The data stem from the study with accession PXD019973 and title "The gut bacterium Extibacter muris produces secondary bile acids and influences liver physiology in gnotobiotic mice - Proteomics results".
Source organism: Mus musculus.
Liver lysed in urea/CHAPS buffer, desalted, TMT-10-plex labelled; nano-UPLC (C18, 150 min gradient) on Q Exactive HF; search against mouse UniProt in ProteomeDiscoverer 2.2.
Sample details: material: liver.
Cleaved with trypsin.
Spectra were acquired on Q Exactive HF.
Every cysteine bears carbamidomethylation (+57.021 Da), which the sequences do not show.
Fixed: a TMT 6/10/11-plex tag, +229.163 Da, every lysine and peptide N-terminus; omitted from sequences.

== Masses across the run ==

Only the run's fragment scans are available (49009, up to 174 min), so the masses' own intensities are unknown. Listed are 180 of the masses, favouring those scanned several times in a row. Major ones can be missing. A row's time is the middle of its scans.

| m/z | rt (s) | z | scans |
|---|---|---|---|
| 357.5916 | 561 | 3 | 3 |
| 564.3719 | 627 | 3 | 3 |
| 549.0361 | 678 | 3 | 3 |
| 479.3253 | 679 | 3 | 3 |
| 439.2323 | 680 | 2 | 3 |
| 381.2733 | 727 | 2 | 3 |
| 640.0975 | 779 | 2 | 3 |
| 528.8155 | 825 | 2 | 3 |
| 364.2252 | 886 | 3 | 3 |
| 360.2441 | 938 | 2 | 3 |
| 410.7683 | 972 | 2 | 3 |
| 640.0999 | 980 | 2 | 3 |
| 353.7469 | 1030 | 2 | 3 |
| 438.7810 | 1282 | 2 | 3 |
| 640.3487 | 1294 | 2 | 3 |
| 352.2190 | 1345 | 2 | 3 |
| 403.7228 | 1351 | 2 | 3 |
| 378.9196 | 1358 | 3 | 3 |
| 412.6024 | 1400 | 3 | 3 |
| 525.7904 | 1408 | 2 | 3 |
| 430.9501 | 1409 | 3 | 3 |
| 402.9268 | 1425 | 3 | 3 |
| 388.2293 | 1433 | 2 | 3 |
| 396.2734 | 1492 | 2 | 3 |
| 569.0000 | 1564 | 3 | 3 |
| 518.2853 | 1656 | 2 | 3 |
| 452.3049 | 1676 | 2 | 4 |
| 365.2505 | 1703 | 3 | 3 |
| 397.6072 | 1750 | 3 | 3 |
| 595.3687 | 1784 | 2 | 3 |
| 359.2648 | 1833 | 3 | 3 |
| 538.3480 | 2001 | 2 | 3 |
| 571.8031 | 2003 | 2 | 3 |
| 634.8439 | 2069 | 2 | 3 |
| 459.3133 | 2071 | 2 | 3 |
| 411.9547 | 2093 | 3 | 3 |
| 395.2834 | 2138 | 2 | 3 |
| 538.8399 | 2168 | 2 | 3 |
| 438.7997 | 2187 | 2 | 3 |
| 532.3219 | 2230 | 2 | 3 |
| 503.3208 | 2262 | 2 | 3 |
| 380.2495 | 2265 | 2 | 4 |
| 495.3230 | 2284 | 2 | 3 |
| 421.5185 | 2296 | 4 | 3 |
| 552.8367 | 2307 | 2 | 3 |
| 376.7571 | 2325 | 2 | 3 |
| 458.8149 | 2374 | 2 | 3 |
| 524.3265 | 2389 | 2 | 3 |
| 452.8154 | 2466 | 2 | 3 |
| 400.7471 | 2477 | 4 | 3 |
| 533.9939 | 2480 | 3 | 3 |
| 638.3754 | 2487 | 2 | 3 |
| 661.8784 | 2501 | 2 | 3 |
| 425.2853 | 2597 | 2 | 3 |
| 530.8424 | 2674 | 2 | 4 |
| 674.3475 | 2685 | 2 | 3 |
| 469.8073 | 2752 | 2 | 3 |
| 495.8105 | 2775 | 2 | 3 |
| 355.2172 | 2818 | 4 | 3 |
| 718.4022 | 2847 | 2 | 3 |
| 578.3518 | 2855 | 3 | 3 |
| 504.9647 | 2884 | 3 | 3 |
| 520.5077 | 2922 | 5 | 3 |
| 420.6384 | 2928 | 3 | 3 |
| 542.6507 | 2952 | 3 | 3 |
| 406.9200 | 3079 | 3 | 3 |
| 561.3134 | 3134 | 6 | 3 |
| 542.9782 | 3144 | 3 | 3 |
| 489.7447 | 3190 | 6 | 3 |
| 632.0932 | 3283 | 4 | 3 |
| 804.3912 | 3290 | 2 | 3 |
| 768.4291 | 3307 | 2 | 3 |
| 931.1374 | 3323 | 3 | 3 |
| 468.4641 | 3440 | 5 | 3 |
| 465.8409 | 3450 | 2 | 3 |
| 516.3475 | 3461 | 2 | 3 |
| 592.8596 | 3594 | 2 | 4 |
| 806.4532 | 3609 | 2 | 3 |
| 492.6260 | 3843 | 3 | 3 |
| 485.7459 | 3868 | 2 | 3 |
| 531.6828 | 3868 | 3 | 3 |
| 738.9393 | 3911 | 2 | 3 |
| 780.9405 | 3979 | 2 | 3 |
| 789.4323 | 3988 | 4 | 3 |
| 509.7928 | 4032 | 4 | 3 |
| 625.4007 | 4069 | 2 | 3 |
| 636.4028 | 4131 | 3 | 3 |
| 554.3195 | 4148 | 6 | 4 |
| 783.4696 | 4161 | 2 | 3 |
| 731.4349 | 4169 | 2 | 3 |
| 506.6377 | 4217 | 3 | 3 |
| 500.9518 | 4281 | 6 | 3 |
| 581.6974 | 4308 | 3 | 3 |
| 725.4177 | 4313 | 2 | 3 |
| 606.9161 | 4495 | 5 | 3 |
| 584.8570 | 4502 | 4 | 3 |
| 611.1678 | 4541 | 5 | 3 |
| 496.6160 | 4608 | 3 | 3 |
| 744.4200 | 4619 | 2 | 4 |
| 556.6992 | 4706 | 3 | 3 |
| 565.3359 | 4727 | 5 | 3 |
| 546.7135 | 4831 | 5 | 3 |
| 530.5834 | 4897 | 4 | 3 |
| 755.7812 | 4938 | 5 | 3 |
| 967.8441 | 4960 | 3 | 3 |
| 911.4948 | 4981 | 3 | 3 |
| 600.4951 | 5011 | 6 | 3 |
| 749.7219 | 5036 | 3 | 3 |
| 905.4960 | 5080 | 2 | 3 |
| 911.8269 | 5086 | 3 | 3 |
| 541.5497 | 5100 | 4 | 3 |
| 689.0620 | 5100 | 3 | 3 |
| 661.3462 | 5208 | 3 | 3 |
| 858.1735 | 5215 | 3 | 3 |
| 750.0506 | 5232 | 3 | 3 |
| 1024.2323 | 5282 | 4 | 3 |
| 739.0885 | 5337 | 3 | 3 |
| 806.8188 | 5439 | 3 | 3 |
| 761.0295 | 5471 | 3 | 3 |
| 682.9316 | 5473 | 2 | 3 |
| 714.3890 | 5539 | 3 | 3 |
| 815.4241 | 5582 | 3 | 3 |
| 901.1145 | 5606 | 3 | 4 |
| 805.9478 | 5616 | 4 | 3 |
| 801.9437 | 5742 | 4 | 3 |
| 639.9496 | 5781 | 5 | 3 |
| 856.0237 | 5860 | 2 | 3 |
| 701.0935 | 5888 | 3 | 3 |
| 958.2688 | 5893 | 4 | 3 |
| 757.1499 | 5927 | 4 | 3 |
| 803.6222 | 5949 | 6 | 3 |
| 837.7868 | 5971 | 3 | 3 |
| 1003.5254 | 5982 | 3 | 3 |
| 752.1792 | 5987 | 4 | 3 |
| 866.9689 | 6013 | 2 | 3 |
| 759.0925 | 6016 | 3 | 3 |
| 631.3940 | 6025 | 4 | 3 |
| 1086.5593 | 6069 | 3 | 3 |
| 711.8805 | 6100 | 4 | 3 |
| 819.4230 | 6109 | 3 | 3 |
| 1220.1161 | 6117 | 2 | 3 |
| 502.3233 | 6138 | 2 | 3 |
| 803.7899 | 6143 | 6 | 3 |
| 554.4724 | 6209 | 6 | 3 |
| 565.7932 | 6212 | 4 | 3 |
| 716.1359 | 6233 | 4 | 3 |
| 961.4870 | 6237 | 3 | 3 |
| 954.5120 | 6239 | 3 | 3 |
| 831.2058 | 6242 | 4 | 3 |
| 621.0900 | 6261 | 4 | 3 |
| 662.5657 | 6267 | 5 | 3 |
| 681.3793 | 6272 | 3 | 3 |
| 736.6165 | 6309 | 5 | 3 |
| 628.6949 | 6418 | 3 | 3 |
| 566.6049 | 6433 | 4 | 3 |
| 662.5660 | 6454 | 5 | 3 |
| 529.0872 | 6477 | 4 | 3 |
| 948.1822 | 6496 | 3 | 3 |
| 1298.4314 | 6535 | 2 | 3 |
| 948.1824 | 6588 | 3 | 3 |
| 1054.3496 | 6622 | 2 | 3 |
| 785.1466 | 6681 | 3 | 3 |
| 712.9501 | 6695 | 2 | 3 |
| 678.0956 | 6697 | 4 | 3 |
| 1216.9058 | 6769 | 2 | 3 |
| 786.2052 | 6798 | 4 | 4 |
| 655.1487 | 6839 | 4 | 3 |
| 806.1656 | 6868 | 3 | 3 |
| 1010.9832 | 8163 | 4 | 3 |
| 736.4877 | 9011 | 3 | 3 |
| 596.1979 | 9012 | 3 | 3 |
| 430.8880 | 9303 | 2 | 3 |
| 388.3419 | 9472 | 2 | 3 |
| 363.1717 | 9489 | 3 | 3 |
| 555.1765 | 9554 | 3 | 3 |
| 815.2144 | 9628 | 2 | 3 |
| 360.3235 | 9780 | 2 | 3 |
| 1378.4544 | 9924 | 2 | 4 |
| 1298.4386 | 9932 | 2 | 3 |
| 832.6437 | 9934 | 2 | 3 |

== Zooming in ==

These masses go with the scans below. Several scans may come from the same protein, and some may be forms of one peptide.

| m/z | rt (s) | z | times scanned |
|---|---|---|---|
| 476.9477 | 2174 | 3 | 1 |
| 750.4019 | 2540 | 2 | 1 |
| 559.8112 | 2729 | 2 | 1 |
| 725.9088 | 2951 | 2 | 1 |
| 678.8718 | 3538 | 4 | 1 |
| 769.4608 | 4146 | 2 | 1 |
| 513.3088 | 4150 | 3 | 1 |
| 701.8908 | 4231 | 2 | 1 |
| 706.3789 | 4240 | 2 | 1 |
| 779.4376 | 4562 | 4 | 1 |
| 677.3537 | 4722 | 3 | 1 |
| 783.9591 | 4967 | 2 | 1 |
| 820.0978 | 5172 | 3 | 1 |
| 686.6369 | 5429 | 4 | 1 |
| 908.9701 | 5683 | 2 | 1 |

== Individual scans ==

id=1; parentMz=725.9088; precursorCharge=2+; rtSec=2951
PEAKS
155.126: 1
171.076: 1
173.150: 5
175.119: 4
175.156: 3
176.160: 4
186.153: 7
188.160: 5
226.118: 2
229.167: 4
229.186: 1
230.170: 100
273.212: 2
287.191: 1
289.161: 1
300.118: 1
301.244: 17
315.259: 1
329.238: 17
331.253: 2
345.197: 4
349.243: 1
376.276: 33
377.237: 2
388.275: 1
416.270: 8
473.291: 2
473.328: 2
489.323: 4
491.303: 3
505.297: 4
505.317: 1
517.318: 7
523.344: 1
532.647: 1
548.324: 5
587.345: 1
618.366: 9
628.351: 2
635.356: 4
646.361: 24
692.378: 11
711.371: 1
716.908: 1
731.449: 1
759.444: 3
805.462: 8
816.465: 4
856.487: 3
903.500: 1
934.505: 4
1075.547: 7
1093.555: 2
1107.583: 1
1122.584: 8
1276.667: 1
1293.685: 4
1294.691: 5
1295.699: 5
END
Identified fragments: 376.276 [y1]; 491.303 [y2]; 548.324 [y3]; 635.356 [y4]; 692.378 [y5]; 805.462 [y6]; 934.505 [y7]; 1122.584 [y9]; 329.238 [b1]; 416.270 [b2]; 517.318 [b3]; 646.361 [b4]; 759.444 [b5]; 816.465 [b6]; 903.500 [b7]; 1075.547 [b9]; 473.291 [y2-H2O]; 628.351 [b4-H2O]; 301.244 [a1]; 388.275 [a2]; 489.323 [a3]; 618.366 [a4]; 731.449 [a5]; 716.908 [prec-H2O²⁺]; 230.170 [whole tag]
Candidates:
- VSTELGSGDK (99%)
From: Protein LZIC (Lzic, Q8K3C3)

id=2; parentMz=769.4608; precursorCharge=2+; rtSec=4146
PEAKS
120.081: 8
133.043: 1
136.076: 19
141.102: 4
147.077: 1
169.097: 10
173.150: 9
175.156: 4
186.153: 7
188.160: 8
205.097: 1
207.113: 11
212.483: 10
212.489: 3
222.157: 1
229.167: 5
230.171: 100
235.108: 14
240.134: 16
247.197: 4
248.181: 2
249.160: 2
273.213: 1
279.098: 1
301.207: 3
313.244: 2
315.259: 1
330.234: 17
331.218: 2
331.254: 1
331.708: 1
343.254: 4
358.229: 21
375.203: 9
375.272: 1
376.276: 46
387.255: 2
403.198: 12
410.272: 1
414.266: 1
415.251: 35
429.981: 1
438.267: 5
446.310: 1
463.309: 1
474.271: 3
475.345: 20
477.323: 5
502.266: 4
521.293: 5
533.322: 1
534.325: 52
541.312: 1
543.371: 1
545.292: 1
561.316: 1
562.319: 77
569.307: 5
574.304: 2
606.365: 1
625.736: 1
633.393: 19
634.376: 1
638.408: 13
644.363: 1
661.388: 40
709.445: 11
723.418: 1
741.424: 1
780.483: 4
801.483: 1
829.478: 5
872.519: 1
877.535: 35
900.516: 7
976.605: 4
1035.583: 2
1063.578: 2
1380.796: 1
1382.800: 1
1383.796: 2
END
Identified fragments: 376.276 [y1]; 475.345 [y2]; 638.408 [y3]; 709.445 [y4]; 780.483 [y5]; 877.535 [y6]; 976.605 [y7]; 358.229 [b1]; 415.251 [b2]; 562.319 [b3]; 661.388 [b4]; 829.478 [b6]; 900.516 [b7]; 1063.578 [b8]; 545.292 [b3-NH3]; 644.363 [b4-NH3]; 330.234 [a1]; 387.255 [a2]; 534.325 [a3]; 633.393 [a4]; 801.483 [a6]; 872.519 [a7]; 1035.583 [a8]; 141.102 [internal PA-CO]; 169.097 [internal PA]; 205.097 [internal GF]; 207.113 [internal AY-CO]; 235.108 [internal AY]; 240.134 [internal PAA]; 403.198 [internal PAAY]; 502.266 [internal PAAYV]; 120.081 [imm F]; 136.076 [imm Y]; 230.171 [whole tag]
Candidates:
- QGFVPAAYVK (99%)
From: Spectrin alpha chain, non-erythrocytic 1 (Sptan1, P16546)

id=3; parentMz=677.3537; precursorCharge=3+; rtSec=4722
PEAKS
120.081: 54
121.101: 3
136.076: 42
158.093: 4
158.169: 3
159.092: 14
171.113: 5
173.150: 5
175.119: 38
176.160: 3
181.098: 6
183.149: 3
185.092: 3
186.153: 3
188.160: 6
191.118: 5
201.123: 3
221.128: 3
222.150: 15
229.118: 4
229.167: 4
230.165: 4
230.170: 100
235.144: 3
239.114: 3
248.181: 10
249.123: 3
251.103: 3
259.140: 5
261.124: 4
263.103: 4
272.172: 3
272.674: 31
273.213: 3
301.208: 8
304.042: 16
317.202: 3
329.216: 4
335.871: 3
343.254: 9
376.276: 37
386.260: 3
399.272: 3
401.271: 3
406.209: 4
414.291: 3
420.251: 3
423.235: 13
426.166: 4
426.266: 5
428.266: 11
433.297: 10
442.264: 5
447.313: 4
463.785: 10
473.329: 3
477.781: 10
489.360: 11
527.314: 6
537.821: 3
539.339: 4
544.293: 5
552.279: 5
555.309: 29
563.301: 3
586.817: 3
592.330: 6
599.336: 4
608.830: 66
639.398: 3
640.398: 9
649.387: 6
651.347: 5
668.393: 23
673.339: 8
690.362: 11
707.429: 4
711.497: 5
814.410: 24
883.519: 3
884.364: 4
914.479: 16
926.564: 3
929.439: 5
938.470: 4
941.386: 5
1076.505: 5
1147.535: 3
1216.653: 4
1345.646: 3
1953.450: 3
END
Identified fragments: 175.119 [y1]; 423.235 [y3]; 552.279 [y4]; 651.347 [y5]; 814.410 [y6]; 929.439 [y7]; 1076.505 [y8]; 1147.535 [y9]; 1345.646 [y11]; 222.150 [b2²⁺]; 883.519 [b6]; 442.264 [b6²⁺]; 477.781 [b7²⁺]; 1216.653 [b9]; 608.830 [b9²⁺]; 690.362 [b10²⁺]; 158.093 [y1-NH3]; 259.140 [y2-NH3]; 406.209 [y3-NH3]; 426.266 [b2-NH3]; 555.309 [b3-NH3]; 668.393 [b4-NH3]; 201.123 [internal VE-CO]; 221.128 [internal FT-CO]; 229.118 [internal VE]; 249.123 [internal FT]; 263.103 [internal FD]; 426.166 [internal FDY]; 120.081 [imm F]; 136.076 [imm Y]; 230.170 [whole tag]
Candidates:
- GRELPTAFDYVEFTR (99%)
From: Spectrin alpha chain, non-erythrocytic 1 (Sptan1, P16546)

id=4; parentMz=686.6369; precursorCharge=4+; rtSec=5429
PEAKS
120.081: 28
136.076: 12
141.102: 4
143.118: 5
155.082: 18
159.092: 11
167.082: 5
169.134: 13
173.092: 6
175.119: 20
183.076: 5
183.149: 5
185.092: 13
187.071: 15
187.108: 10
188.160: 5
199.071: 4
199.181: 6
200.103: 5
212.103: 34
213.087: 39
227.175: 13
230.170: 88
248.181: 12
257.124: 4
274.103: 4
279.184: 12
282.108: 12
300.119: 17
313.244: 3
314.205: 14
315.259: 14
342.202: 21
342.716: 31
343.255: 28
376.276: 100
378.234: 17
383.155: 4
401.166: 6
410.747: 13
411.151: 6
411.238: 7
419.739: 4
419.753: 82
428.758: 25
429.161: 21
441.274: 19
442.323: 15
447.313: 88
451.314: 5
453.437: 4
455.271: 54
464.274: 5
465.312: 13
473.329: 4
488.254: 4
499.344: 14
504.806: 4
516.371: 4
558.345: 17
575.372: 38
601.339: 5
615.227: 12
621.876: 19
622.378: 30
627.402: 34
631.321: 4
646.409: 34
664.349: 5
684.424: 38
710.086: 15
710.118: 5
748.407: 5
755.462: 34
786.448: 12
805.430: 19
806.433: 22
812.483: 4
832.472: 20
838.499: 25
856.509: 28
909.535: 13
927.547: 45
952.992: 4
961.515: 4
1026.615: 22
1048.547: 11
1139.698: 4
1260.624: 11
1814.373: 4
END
Identified fragments: 376.276 [y1]; 447.313 [y2]; 575.372 [y3]; 343.255 [b1]; 442.323 [b2]; 499.344 [b3]; 627.402 [b4]; 684.424 [b5]; 755.462 [b6]; 856.509 [b7]; 927.547 [b8]; 1026.615 [b9]; 1139.698 [b10]; 558.345 [y3-NH3]; 838.499 [b7-H2O]; 909.535 [b8-H2O]; 315.259 [a1]; 257.124 [internal QGA]; 274.103 [internal SEG]; 282.108 [internal PDS-H2O]; 300.119 [internal PDS]; 342.202 [internal LLD]; 429.161 [internal PDSE]; 441.274 [internal VLLD]; 615.227 [internal PDSEGE]; 230.170 [whole tag]
Candidates:
- LVGQGATAVLLDVPDSEGESQAK selected as M+1 (90%)
From: 3-hydroxyacyl-CoA dehydrogenase type-2 (Hsd17b10, O08756)

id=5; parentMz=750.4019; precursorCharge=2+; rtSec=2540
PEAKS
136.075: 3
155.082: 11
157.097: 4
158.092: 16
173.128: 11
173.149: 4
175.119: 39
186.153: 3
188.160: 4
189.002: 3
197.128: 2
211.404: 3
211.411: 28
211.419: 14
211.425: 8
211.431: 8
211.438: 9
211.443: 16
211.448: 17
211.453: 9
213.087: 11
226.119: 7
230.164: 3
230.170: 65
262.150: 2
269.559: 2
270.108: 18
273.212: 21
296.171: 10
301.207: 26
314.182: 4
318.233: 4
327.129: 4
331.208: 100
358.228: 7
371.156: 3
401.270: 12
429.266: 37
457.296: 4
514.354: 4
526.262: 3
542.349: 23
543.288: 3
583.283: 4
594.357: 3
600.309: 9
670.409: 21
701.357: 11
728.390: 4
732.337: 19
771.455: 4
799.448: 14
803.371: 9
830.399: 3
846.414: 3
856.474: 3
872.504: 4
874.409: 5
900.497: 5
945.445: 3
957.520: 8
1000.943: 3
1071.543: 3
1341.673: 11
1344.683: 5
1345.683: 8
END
Identified fragments: 175.119 [y1]; 331.208 [y3]; 543.288 [y5]; 600.309 [y6]; 701.357 [y7]; 830.399 [y8]; 1071.543 [y10]; 301.207 [b1]; 429.266 [b2]; 542.349 [b3]; 670.409 [b4]; 799.448 [b5]; 900.497 [b6]; 957.520 [b7]; 158.092 [y1-NH3]; 314.182 [y3-NH3]; 526.262 [y5-NH3]; 583.283 [y6-NH3]; 273.212 [a1]; 401.270 [a2]; 514.354 [a3]; 771.455 [a5]; 872.504 [a6]; 155.082 [internal GP]; 157.097 [internal GV]; 213.087 [internal PD]; 270.108 [internal GPD]; 327.129 [internal GPDG]; 371.156 [internal TGPD]; 230.170 [whole tag]
Candidates:
- AQLQETGPDGVR (99%)
From: Sterol 26-hydroxylase, mitochondrial (Cyp27a1, Q9DBG1)

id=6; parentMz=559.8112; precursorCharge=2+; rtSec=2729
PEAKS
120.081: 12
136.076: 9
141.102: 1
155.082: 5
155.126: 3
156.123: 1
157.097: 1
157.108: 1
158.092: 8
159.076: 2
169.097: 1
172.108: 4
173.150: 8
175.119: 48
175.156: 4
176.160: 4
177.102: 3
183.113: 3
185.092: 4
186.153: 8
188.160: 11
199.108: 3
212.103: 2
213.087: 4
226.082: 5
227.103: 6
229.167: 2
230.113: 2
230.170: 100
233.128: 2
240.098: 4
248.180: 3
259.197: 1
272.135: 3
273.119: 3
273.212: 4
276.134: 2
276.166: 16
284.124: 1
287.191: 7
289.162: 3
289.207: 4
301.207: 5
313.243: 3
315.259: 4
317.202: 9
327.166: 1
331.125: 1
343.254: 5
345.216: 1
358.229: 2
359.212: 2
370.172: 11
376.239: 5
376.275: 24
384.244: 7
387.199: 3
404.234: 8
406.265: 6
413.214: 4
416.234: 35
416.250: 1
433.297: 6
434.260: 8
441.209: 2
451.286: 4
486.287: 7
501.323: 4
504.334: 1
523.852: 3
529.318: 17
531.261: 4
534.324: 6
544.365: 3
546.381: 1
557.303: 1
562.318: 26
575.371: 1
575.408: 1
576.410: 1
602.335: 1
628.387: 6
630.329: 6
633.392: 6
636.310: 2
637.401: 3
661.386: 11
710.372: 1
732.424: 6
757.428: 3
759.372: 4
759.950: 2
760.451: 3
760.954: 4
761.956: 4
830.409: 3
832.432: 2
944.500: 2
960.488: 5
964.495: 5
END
Identified fragments: 175.119 [y1]; 387.199 [y3]; 557.303 [y5]; 832.432 [y7]; 287.191 [b1]; 434.260 [b2]; 562.318 [b3]; 661.386 [b4]; 732.424 [b5]; 944.500 [b7]; 157.108 [y1-H2O]; 158.092 [y1-NH3]; 272.135 [y2-H2O]; 273.119 [y2-NH3]; 370.172 [y3-NH3]; 441.209 [y4-NH3]; 416.250 [b2-H2O]; 259.197 [a1]; 406.265 [a2]; 534.324 [a3]; 633.392 [a4]; 284.124 [internal APD]; 120.081 [imm F]; 230.170 [whole tag]
Candidates:
- GFQVAPDR (98%)
From: Cytoplasmic aconitate hydratase (Aco1, P28271)

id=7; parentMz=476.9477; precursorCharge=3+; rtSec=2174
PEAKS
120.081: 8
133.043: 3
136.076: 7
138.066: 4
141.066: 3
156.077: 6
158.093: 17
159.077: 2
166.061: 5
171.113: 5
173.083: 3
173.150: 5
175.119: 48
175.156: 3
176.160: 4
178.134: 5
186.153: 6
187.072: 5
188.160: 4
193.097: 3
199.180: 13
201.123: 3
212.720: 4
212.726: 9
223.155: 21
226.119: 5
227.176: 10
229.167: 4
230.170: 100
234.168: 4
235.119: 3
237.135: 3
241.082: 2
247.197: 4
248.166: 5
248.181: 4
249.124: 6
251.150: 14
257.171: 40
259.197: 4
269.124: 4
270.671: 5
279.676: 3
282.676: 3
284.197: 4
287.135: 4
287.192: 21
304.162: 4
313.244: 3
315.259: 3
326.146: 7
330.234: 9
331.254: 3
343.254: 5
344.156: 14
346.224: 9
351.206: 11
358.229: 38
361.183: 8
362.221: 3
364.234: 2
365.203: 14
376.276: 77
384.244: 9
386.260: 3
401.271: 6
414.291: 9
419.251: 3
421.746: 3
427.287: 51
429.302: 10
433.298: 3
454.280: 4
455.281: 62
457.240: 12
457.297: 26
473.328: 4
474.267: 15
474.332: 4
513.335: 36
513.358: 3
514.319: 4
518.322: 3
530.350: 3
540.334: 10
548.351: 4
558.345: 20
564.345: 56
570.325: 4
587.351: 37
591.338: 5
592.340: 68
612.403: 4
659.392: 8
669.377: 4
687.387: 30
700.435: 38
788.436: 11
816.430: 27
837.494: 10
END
Identified fragments: 175.119 [y1]; 304.162 [y2]; 361.183 [y3]; 474.267 [y4]; 587.351 [y5]; 700.435 [y6]; 837.494 [y7]; 419.251 [y7²⁺]; 287.192 [b1]; 384.244 [b2]; 455.281 [b3]; 592.340 [b4]; 365.203 [b5²⁺]; 421.746 [b6²⁺]; 158.093 [y1-NH3]; 287.135 [y2-NH3]; 344.156 [y3-NH3]; 457.240 [y4-NH3]; 570.325 [y5-NH3]; 259.197 [a1]; 427.287 [a3]; 564.345 [a4]; 284.197 [internal LLG]; 364.234 [internal HLL]; 230.170 [whole tag]
Candidates:
- GPAHHLLLGER (99%)
From: Nicotinate-nucleotide pyrophosphorylase [carboxylating] (Qprt, Q91X91)

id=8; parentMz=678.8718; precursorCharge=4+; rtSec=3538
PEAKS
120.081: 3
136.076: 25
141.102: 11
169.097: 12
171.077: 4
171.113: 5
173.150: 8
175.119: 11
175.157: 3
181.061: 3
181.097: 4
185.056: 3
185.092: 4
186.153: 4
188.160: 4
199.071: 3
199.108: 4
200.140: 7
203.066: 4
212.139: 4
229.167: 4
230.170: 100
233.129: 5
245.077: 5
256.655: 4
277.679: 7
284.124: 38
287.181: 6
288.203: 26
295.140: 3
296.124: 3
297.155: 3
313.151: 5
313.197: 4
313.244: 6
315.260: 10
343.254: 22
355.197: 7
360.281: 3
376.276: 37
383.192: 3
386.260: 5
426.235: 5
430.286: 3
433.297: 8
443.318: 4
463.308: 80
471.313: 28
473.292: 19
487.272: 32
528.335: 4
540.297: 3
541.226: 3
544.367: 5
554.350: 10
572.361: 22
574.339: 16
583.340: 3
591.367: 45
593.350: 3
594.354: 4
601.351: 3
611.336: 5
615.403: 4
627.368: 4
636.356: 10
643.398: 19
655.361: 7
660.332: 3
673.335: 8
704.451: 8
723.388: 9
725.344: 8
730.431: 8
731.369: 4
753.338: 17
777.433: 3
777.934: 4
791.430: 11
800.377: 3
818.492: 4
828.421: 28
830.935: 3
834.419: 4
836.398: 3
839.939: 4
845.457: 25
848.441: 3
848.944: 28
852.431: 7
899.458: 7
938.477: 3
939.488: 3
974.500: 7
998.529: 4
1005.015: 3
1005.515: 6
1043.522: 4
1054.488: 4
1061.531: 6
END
Identified fragments: 376.276 [y1]; 463.308 [y2]; 591.367 [y3]; 704.451 [y4]; 818.492 [y5]; 343.254 [b1]; 471.313 [b2]; 572.361 [b3]; 643.398 [b4]; 730.431 [b5]; 845.457 [b6]; 974.500 [b7]; 1061.531 [b8]; 791.430 [b10²⁺]; 848.944 [b11²⁺]; 1005.015 [b14²⁺]; 574.339 [y3-NH3]; 287.181 [y3-H2O²⁺]; 554.350 [b3-H2O]; 1043.522 [b8-H2O]; 839.939 [b11-H2O²⁺]; 939.488 [b13-NH3²⁺]; 315.260 [a1]; 443.318 [a2]; 544.367 [a3]; 615.403 [a4]; 171.113 [internal PT-CO]; 181.097 [internal PT-H2O]; 185.056 [internal SD-H2O]; 199.108 [internal PT]; 203.066 [internal SD]; 245.077 [internal DE]; 295.140 [internal PTN-H2O]; 313.151 [internal PTN]; 426.235 [internal PTNI]; 473.292 [internal KD]; 636.356 [internal YKD]; 723.388 [internal SYKD]; 136.076 [imm Y]; 230.170 [whole tag]; 1005.515 [b14²⁺+i]
Candidates:
- LQTASDESYKDPTNIQSK (99%)
From: Spectrin alpha chain, non-erythrocytic 1 (Sptan1, P16546)

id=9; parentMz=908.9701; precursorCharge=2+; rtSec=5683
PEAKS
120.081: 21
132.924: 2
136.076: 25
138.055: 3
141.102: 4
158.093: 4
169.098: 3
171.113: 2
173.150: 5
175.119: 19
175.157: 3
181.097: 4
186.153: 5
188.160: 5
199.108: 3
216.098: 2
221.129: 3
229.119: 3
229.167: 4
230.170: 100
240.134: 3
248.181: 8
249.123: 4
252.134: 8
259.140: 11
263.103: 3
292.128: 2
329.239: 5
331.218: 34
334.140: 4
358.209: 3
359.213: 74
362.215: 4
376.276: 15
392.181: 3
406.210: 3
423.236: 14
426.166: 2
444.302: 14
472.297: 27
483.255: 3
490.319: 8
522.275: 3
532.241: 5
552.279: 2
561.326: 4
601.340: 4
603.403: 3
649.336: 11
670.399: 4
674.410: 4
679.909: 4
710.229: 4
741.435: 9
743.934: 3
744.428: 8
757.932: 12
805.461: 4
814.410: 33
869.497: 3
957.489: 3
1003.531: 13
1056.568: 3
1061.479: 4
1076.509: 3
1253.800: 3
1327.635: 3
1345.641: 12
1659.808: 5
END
Compared with scan 3, this peptide measures about 213.11 Da lighter. The peaks in common include that scan's y1, y3, y4, y6, y8 and y11. Moved by the same mass: that scan's b6 to 670.399 (b4 here), b9 to 1003.531 (b7 here).
Identified fragments: 175.119 [y1]; 423.236 [y3]; 552.279 [y4]; 814.410 [y6]; 1076.509 [y8]; 1345.641 [y11]; 359.213 [b1]; 472.297 [b2]; 670.399 [b4]; 741.435 [b5]; 1003.531 [b7]; 158.093 [y1-NH3]; 259.140 [y2-NH3]; 406.210 [y3-NH3]; 1327.635 [y11-H2O]; 331.218 [a1]; 444.302 [a2]; 171.113 [internal PT-CO]; 181.097 [internal PT-H2O]; 199.108 [internal PT]; 221.129 [internal FT-CO]; 229.119 [internal VE]; 249.123 [internal FT]; 263.103 [internal FD]; 334.140 [internal AFD]; 392.181 [internal YVE]; 426.166 [internal FDY]; 532.241 [internal PTAFD]; 120.081 [imm F]; 136.076 [imm Y]; 230.170 [whole tag]
Candidates:
- ELPTAFDYVEFTR (99%)
From: Spectrin alpha chain, non-erythrocytic 1 (Sptan1, P16546)

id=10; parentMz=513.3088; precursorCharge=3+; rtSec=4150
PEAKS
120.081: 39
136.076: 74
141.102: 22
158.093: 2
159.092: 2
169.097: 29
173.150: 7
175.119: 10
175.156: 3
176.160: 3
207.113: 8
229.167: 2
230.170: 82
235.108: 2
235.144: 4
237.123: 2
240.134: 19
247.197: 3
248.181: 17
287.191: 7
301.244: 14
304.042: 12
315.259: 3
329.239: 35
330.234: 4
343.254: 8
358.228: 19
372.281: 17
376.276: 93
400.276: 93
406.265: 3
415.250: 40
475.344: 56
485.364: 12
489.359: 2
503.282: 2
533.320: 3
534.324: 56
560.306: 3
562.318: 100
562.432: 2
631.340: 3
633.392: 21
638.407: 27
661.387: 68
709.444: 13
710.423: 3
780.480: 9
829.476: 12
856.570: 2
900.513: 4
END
Same neutral mass as scan 2, in a different charge state and at about the same time. Recurring here: that scan's b4, b6, b7, y1, y2, y3, y4 and y5.
Identified fragments: 376.276 [y1]; 475.344 [y2]; 638.407 [y3]; 709.444 [y4]; 780.480 [y5]; 358.228 [b1]; 415.250 [b2]; 562.318 [b3]; 661.387 [b4]; 829.476 [b6]; 900.513 [b7]; 330.234 [a1]; 534.324 [a3]; 633.392 [a4]; 141.102 [internal PA-CO]; 169.097 [internal PA]; 207.113 [internal AY-CO]; 235.108 [internal AY]; 240.134 [internal PAA]; 120.081 [imm F]; 136.076 [imm Y]; 230.170 [whole tag]
Candidates:
- QGFVPAAYVK (99%)
From: Spectrin alpha chain, non-erythrocytic 1 (Sptan1, P16546)

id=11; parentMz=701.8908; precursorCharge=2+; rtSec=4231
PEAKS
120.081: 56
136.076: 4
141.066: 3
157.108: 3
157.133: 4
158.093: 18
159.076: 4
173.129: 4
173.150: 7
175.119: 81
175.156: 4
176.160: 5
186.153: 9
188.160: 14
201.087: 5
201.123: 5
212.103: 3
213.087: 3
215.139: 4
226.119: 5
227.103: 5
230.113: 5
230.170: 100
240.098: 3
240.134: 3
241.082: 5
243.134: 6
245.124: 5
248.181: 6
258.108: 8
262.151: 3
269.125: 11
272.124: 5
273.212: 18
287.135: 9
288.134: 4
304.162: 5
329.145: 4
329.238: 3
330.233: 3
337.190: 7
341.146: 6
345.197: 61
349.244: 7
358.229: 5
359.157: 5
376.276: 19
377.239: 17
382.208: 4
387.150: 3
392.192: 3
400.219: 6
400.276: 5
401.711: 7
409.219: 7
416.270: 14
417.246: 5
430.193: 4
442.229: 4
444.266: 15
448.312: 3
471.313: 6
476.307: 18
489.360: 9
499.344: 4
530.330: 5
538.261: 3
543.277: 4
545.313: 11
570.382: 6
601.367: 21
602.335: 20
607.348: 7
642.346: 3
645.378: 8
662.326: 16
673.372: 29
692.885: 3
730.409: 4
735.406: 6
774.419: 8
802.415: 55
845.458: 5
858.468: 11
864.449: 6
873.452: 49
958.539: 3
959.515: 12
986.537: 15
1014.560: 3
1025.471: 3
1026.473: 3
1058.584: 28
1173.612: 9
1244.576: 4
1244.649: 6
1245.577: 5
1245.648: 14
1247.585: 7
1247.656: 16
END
Identified fragments: 175.119 [y1]; 304.162 [y2]; 417.246 [y3]; 530.330 [y4]; 601.367 [y5]; 730.409 [y6]; 858.468 [y8]; 959.515 [y9]; 1058.584 [y10]; 345.197 [b1]; 444.266 [b2]; 545.313 [b3]; 602.335 [b4]; 673.372 [b5]; 802.415 [b6]; 873.452 [b7]; 986.537 [b8]; 157.108 [y1-H2O]; 158.093 [y1-NH3]; 287.135 [y2-NH3]; 400.219 [y3-NH3]; 416.270 [a2]; 645.378 [a5]; 774.419 [a6]; 845.458 [a7]; 958.539 [a8]; 692.885 [prec-H2O²⁺]; 141.066 [internal TG-H2O]; 159.076 [internal TG]; 173.129 [internal VT-CO]; 201.087 [internal AE]; 201.123 [internal VT]; 212.103 [internal TGA-H2O]; 215.139 [internal LE-CO]; 230.113 [internal TGA]; 240.098 [internal GAE-H2O]; 243.134 [internal LE]; 258.108 [internal GAE]; 272.124 [internal AEA]; 329.145 [internal GAEA]; 359.157 [internal TGAE]; 230.170 [whole tag]
Candidates:
- DVTGAEALLER (99%)
From: Spectrin alpha chain, non-erythrocytic 1 (Sptan1, P16546)
Looks chimeric with: FVMQEEFSR, 2+, precursor 701.36. Ions: 262.151 [y2]; 409.219 [y3]; 476.307 [b2]; 538.261 [y4]; 607.348 [b3]; 735.406 [b4]; 864.449 [b5]; 1025.471 [y8]

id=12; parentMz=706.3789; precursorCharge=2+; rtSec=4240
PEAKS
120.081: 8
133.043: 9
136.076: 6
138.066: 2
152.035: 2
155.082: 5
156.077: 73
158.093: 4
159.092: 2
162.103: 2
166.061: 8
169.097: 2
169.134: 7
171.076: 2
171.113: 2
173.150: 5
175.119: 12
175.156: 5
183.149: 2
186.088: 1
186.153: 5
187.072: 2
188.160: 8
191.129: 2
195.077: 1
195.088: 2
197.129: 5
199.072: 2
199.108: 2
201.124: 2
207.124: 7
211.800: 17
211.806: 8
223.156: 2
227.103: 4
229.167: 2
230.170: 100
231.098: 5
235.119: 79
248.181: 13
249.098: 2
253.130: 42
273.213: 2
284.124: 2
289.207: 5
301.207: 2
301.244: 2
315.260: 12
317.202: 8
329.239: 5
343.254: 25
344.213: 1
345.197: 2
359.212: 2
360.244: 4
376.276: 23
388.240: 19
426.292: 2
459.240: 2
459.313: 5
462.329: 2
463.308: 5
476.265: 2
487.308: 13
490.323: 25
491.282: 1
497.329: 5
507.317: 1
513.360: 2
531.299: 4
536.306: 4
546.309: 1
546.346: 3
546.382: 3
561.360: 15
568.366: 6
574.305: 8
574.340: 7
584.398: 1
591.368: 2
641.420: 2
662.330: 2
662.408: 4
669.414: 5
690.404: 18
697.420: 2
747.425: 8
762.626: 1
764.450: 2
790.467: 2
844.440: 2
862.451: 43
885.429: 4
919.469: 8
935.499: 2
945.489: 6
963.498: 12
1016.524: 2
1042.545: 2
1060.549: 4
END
Identified fragments: 156.077 [y1]; 253.130 [y2]; 343.254 [b1]; 490.323 [b2]; 561.360 [b3]; 690.404 [b4]; 747.425 [b5]; 862.451 [b6]; 963.498 [b7]; 1060.549 [b8]; 138.066 [y1-H2O]; 235.119 [y2-H2O]; 844.440 [b6-H2O]; 945.489 [b7-H2O]; 1042.545 [b8-H2O]; 315.260 [a1]; 462.329 [a2]; 662.408 [a4]; 935.499 [a7]; 120.081 [imm F]; 230.170 [whole tag]
Candidates:
- LFAEGDTPVPH (90%)
From: Nicotinate-nucleotide pyrophosphorylase [carboxylating] (Qprt, Q91X91)

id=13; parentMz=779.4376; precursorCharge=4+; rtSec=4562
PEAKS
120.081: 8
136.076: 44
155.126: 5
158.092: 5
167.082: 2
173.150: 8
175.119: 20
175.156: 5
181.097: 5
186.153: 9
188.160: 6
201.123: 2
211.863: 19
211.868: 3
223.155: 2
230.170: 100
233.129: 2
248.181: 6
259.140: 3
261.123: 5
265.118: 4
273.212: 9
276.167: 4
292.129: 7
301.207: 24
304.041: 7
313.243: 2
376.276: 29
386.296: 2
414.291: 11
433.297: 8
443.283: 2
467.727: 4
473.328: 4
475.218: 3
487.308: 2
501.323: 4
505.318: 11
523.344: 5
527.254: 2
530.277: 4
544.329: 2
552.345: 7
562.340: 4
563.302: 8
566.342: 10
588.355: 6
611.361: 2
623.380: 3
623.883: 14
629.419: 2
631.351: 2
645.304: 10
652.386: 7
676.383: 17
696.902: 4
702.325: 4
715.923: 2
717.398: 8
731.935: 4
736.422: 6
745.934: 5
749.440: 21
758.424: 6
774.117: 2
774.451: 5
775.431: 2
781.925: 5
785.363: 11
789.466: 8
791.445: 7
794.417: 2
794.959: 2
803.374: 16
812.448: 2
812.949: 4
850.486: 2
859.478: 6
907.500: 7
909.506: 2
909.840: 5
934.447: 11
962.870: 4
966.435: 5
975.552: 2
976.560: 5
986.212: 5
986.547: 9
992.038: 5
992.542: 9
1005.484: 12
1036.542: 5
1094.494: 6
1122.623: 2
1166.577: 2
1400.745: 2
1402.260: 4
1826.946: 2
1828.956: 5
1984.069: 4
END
Identified fragments: 175.119 [y1]; 276.167 [y2]; 631.351 [y5]; 794.417 [y6]; 907.500 [y7]; 1036.542 [y8]; 812.448 [y11²⁺]; 992.038 [y14²⁺]; 301.207 [b1]; 414.291 [b2]; 501.323 [b3]; 588.355 [b4]; 717.398 [b5]; 566.342 [b7²⁺]; 745.934 [b10²⁺]; 736.422 [b14³⁺]; 774.117 [b15³⁺]; 158.092 [y1-NH3]; 259.140 [y2-NH3]; 273.212 [a1]; 386.296 [a2]; 473.328 [a3]; 544.329 [internal EGK]; 136.076 [imm Y]; 230.170 [whole tag]; 774.451 [b15³⁺+i]; 812.949 [y11²⁺+i]; 992.542 [y14²⁺+i]
Candidates:
- ALSSEGKPYVTKEELYQNLTR selected as M+1 (50%)
From: Spectrin alpha chain, non-erythrocytic 1 (Sptan1, P16546), if the peptide is right

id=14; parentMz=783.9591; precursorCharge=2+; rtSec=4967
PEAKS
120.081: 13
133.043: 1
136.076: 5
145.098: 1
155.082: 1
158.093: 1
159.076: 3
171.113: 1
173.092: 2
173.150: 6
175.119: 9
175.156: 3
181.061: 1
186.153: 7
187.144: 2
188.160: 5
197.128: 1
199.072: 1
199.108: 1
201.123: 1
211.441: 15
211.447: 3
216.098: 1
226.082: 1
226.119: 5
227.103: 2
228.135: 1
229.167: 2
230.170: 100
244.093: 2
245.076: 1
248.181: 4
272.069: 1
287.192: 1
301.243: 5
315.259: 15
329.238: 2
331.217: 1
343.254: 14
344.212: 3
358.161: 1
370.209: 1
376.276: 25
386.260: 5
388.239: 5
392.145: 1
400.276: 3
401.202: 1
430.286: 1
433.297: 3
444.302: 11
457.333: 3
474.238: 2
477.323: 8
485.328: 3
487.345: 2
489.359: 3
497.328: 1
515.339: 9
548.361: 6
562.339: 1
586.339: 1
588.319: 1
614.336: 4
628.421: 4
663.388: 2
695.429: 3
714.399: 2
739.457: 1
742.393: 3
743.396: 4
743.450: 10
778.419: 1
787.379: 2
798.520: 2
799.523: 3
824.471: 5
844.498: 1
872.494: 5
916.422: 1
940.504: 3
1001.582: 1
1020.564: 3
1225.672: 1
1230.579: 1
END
Identified fragments: 376.276 [y1]; 477.323 [y2]; 548.361 [y3]; 695.429 [y4]; 824.471 [y5]; 343.254 [b1]; 444.302 [b2]; 515.339 [b3]; 628.421 [b4]; 743.450 [b5]; 872.494 [b6]; 497.328 [b3-H2O]; 315.259 [a1]; 487.345 [a3]; 844.498 [a6]; 358.161 [internal LDE]; 392.145 [internal DEF]; 401.202 [internal TALD]; 120.081 [imm F]; 230.170 [whole tag]
Candidates:
- ITALDEFATK (99%)
From: Spectrin alpha chain, non-erythrocytic 1 (Sptan1, P16546)

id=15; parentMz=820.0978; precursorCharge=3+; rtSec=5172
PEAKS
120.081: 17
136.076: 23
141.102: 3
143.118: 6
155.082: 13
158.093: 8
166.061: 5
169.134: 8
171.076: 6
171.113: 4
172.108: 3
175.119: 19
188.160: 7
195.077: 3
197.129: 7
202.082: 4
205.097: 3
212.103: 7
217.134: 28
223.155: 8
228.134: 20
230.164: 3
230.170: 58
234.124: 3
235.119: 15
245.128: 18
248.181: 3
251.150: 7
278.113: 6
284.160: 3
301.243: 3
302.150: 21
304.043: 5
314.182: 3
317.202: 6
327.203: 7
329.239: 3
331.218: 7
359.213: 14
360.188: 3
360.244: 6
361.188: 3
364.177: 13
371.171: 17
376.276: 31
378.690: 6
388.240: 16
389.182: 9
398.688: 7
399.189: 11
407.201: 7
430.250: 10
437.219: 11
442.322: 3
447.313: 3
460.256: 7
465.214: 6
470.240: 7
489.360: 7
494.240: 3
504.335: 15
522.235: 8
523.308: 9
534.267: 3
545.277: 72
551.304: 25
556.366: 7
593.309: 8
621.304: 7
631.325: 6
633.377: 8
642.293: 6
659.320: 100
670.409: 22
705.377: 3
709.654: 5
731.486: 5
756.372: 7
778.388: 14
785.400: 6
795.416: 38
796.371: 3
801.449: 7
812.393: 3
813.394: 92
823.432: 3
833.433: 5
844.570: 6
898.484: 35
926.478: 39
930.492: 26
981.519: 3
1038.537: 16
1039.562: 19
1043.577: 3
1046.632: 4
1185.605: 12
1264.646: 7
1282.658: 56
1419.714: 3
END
Identified fragments: 175.119 [y1]; 795.416 [y7]; 981.519 [y9]; 1038.537 [y10]; 1185.605 [y11]; 593.309 [y11²⁺]; 1282.658 [y12]; 1419.714 [y13]; 359.213 [b1]; 430.250 [b2]; 545.277 [b3]; 659.320 [b4]; 756.372 [b5]; 813.394 [b6]; 926.478 [b7]; 1039.562 [b8]; 158.093 [y1-NH3]; 314.182 [y3-NH3]; 534.267 [y5-NH3]; 778.388 [y7-NH3]; 1264.646 [y12-H2O]; 642.293 [b4-NH3]; 796.371 [b6-NH3]; 331.218 [a1]; 631.325 [a4]; 785.400 [a6]; 898.484 [a7]; 143.118 [internal GI-CO]; 155.082 [internal PG]; 169.134 [internal VP-CO]; 171.113 [internal GI]; 197.129 [internal VP]; 205.097 [internal FG]; 212.103 [internal NP]; 217.134 [internal PF-CO]; 223.155 [internal LH-CO]; 235.119 [internal HP]; 245.128 [internal PF]; 251.150 [internal LH]; 278.113 [internal GYG]; 284.160 [internal SVP]; 302.150 [internal PFG]; 389.182 [internal PFGS]; 465.214 [internal PFGY]; 522.235 [internal PFGYG]; 621.304 [internal PFGYGV]; 120.081 [imm F]; 136.076 [imm Y]; 230.170 [whole tag]
Candidates:
- EADNPGILHPFGSVPFGYGVR (99%)
From: Sterol 26-hydroxylase, mitochondrial (Cyp27a1, Q9DBG1)

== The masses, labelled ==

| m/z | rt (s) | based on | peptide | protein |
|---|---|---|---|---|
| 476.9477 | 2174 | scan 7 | GPAHHLLLGER | Qprt |
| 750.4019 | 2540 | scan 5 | AQLQETGPDGVR | Cyp27a1 |
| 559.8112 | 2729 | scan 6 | GFQVAPDR | Aco1 |
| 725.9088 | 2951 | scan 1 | VSTELGSGDK | Lzic |
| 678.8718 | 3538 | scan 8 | LQTASDESYKDPTNIQSK | Sptan1 |
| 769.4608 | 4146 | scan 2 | QGFVPAAYVK | Sptan1 |
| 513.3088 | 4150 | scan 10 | QGFVPAAYVK | Sptan1 |
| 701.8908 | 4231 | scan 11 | DVTGAEALLER | Sptan1 |
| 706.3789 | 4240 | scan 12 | LFAEGDTPVPH | Qprt |
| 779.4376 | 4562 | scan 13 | ALSSEGKPYVTKEELYQNLTR selected as M+1 (uncertain) | Sptan1, if the peptide is right |
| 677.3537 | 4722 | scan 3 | GRELPTAFDYVEFTR | Sptan1 |
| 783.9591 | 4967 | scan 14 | ITALDEFATK | Sptan1 |
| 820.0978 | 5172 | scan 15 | EADNPGILHPFGSVPFGYGVR | Cyp27a1 |
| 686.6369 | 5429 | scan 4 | LVGQGATAVLLDVPDSEGESQAK selected as M+1 | Hsd17b10 |
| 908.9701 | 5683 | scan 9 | ELPTAFDYVEFTR | Sptan1 |

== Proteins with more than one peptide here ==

- Scans 2, 3, 8, 9, 10, 11 and 14: 6 peptides of Spectrin alpha chain, non-erythrocytic 1 (Sptan1, P16546). These scans cover residues 523-532, 1013-1022, 1370-1380, 1571-1588 and 2453-2467 of its 2472 residues. Scan 13 may belong here too.
- Scans 5 and 15: 2 peptides of Sterol 26-hydroxylase, mitochondrial (Cyp27a1, Q9DBG1). These scans cover residues 297-308 and 457-477 of its 533 residues.
- Scans 7 and 12: 2 peptides of Nicotinate-nucleotide pyrophosphorylase [carboxylating] (Qprt, Q91X91). These scans cover residues 92-102 and 285-295 of its 299 residues.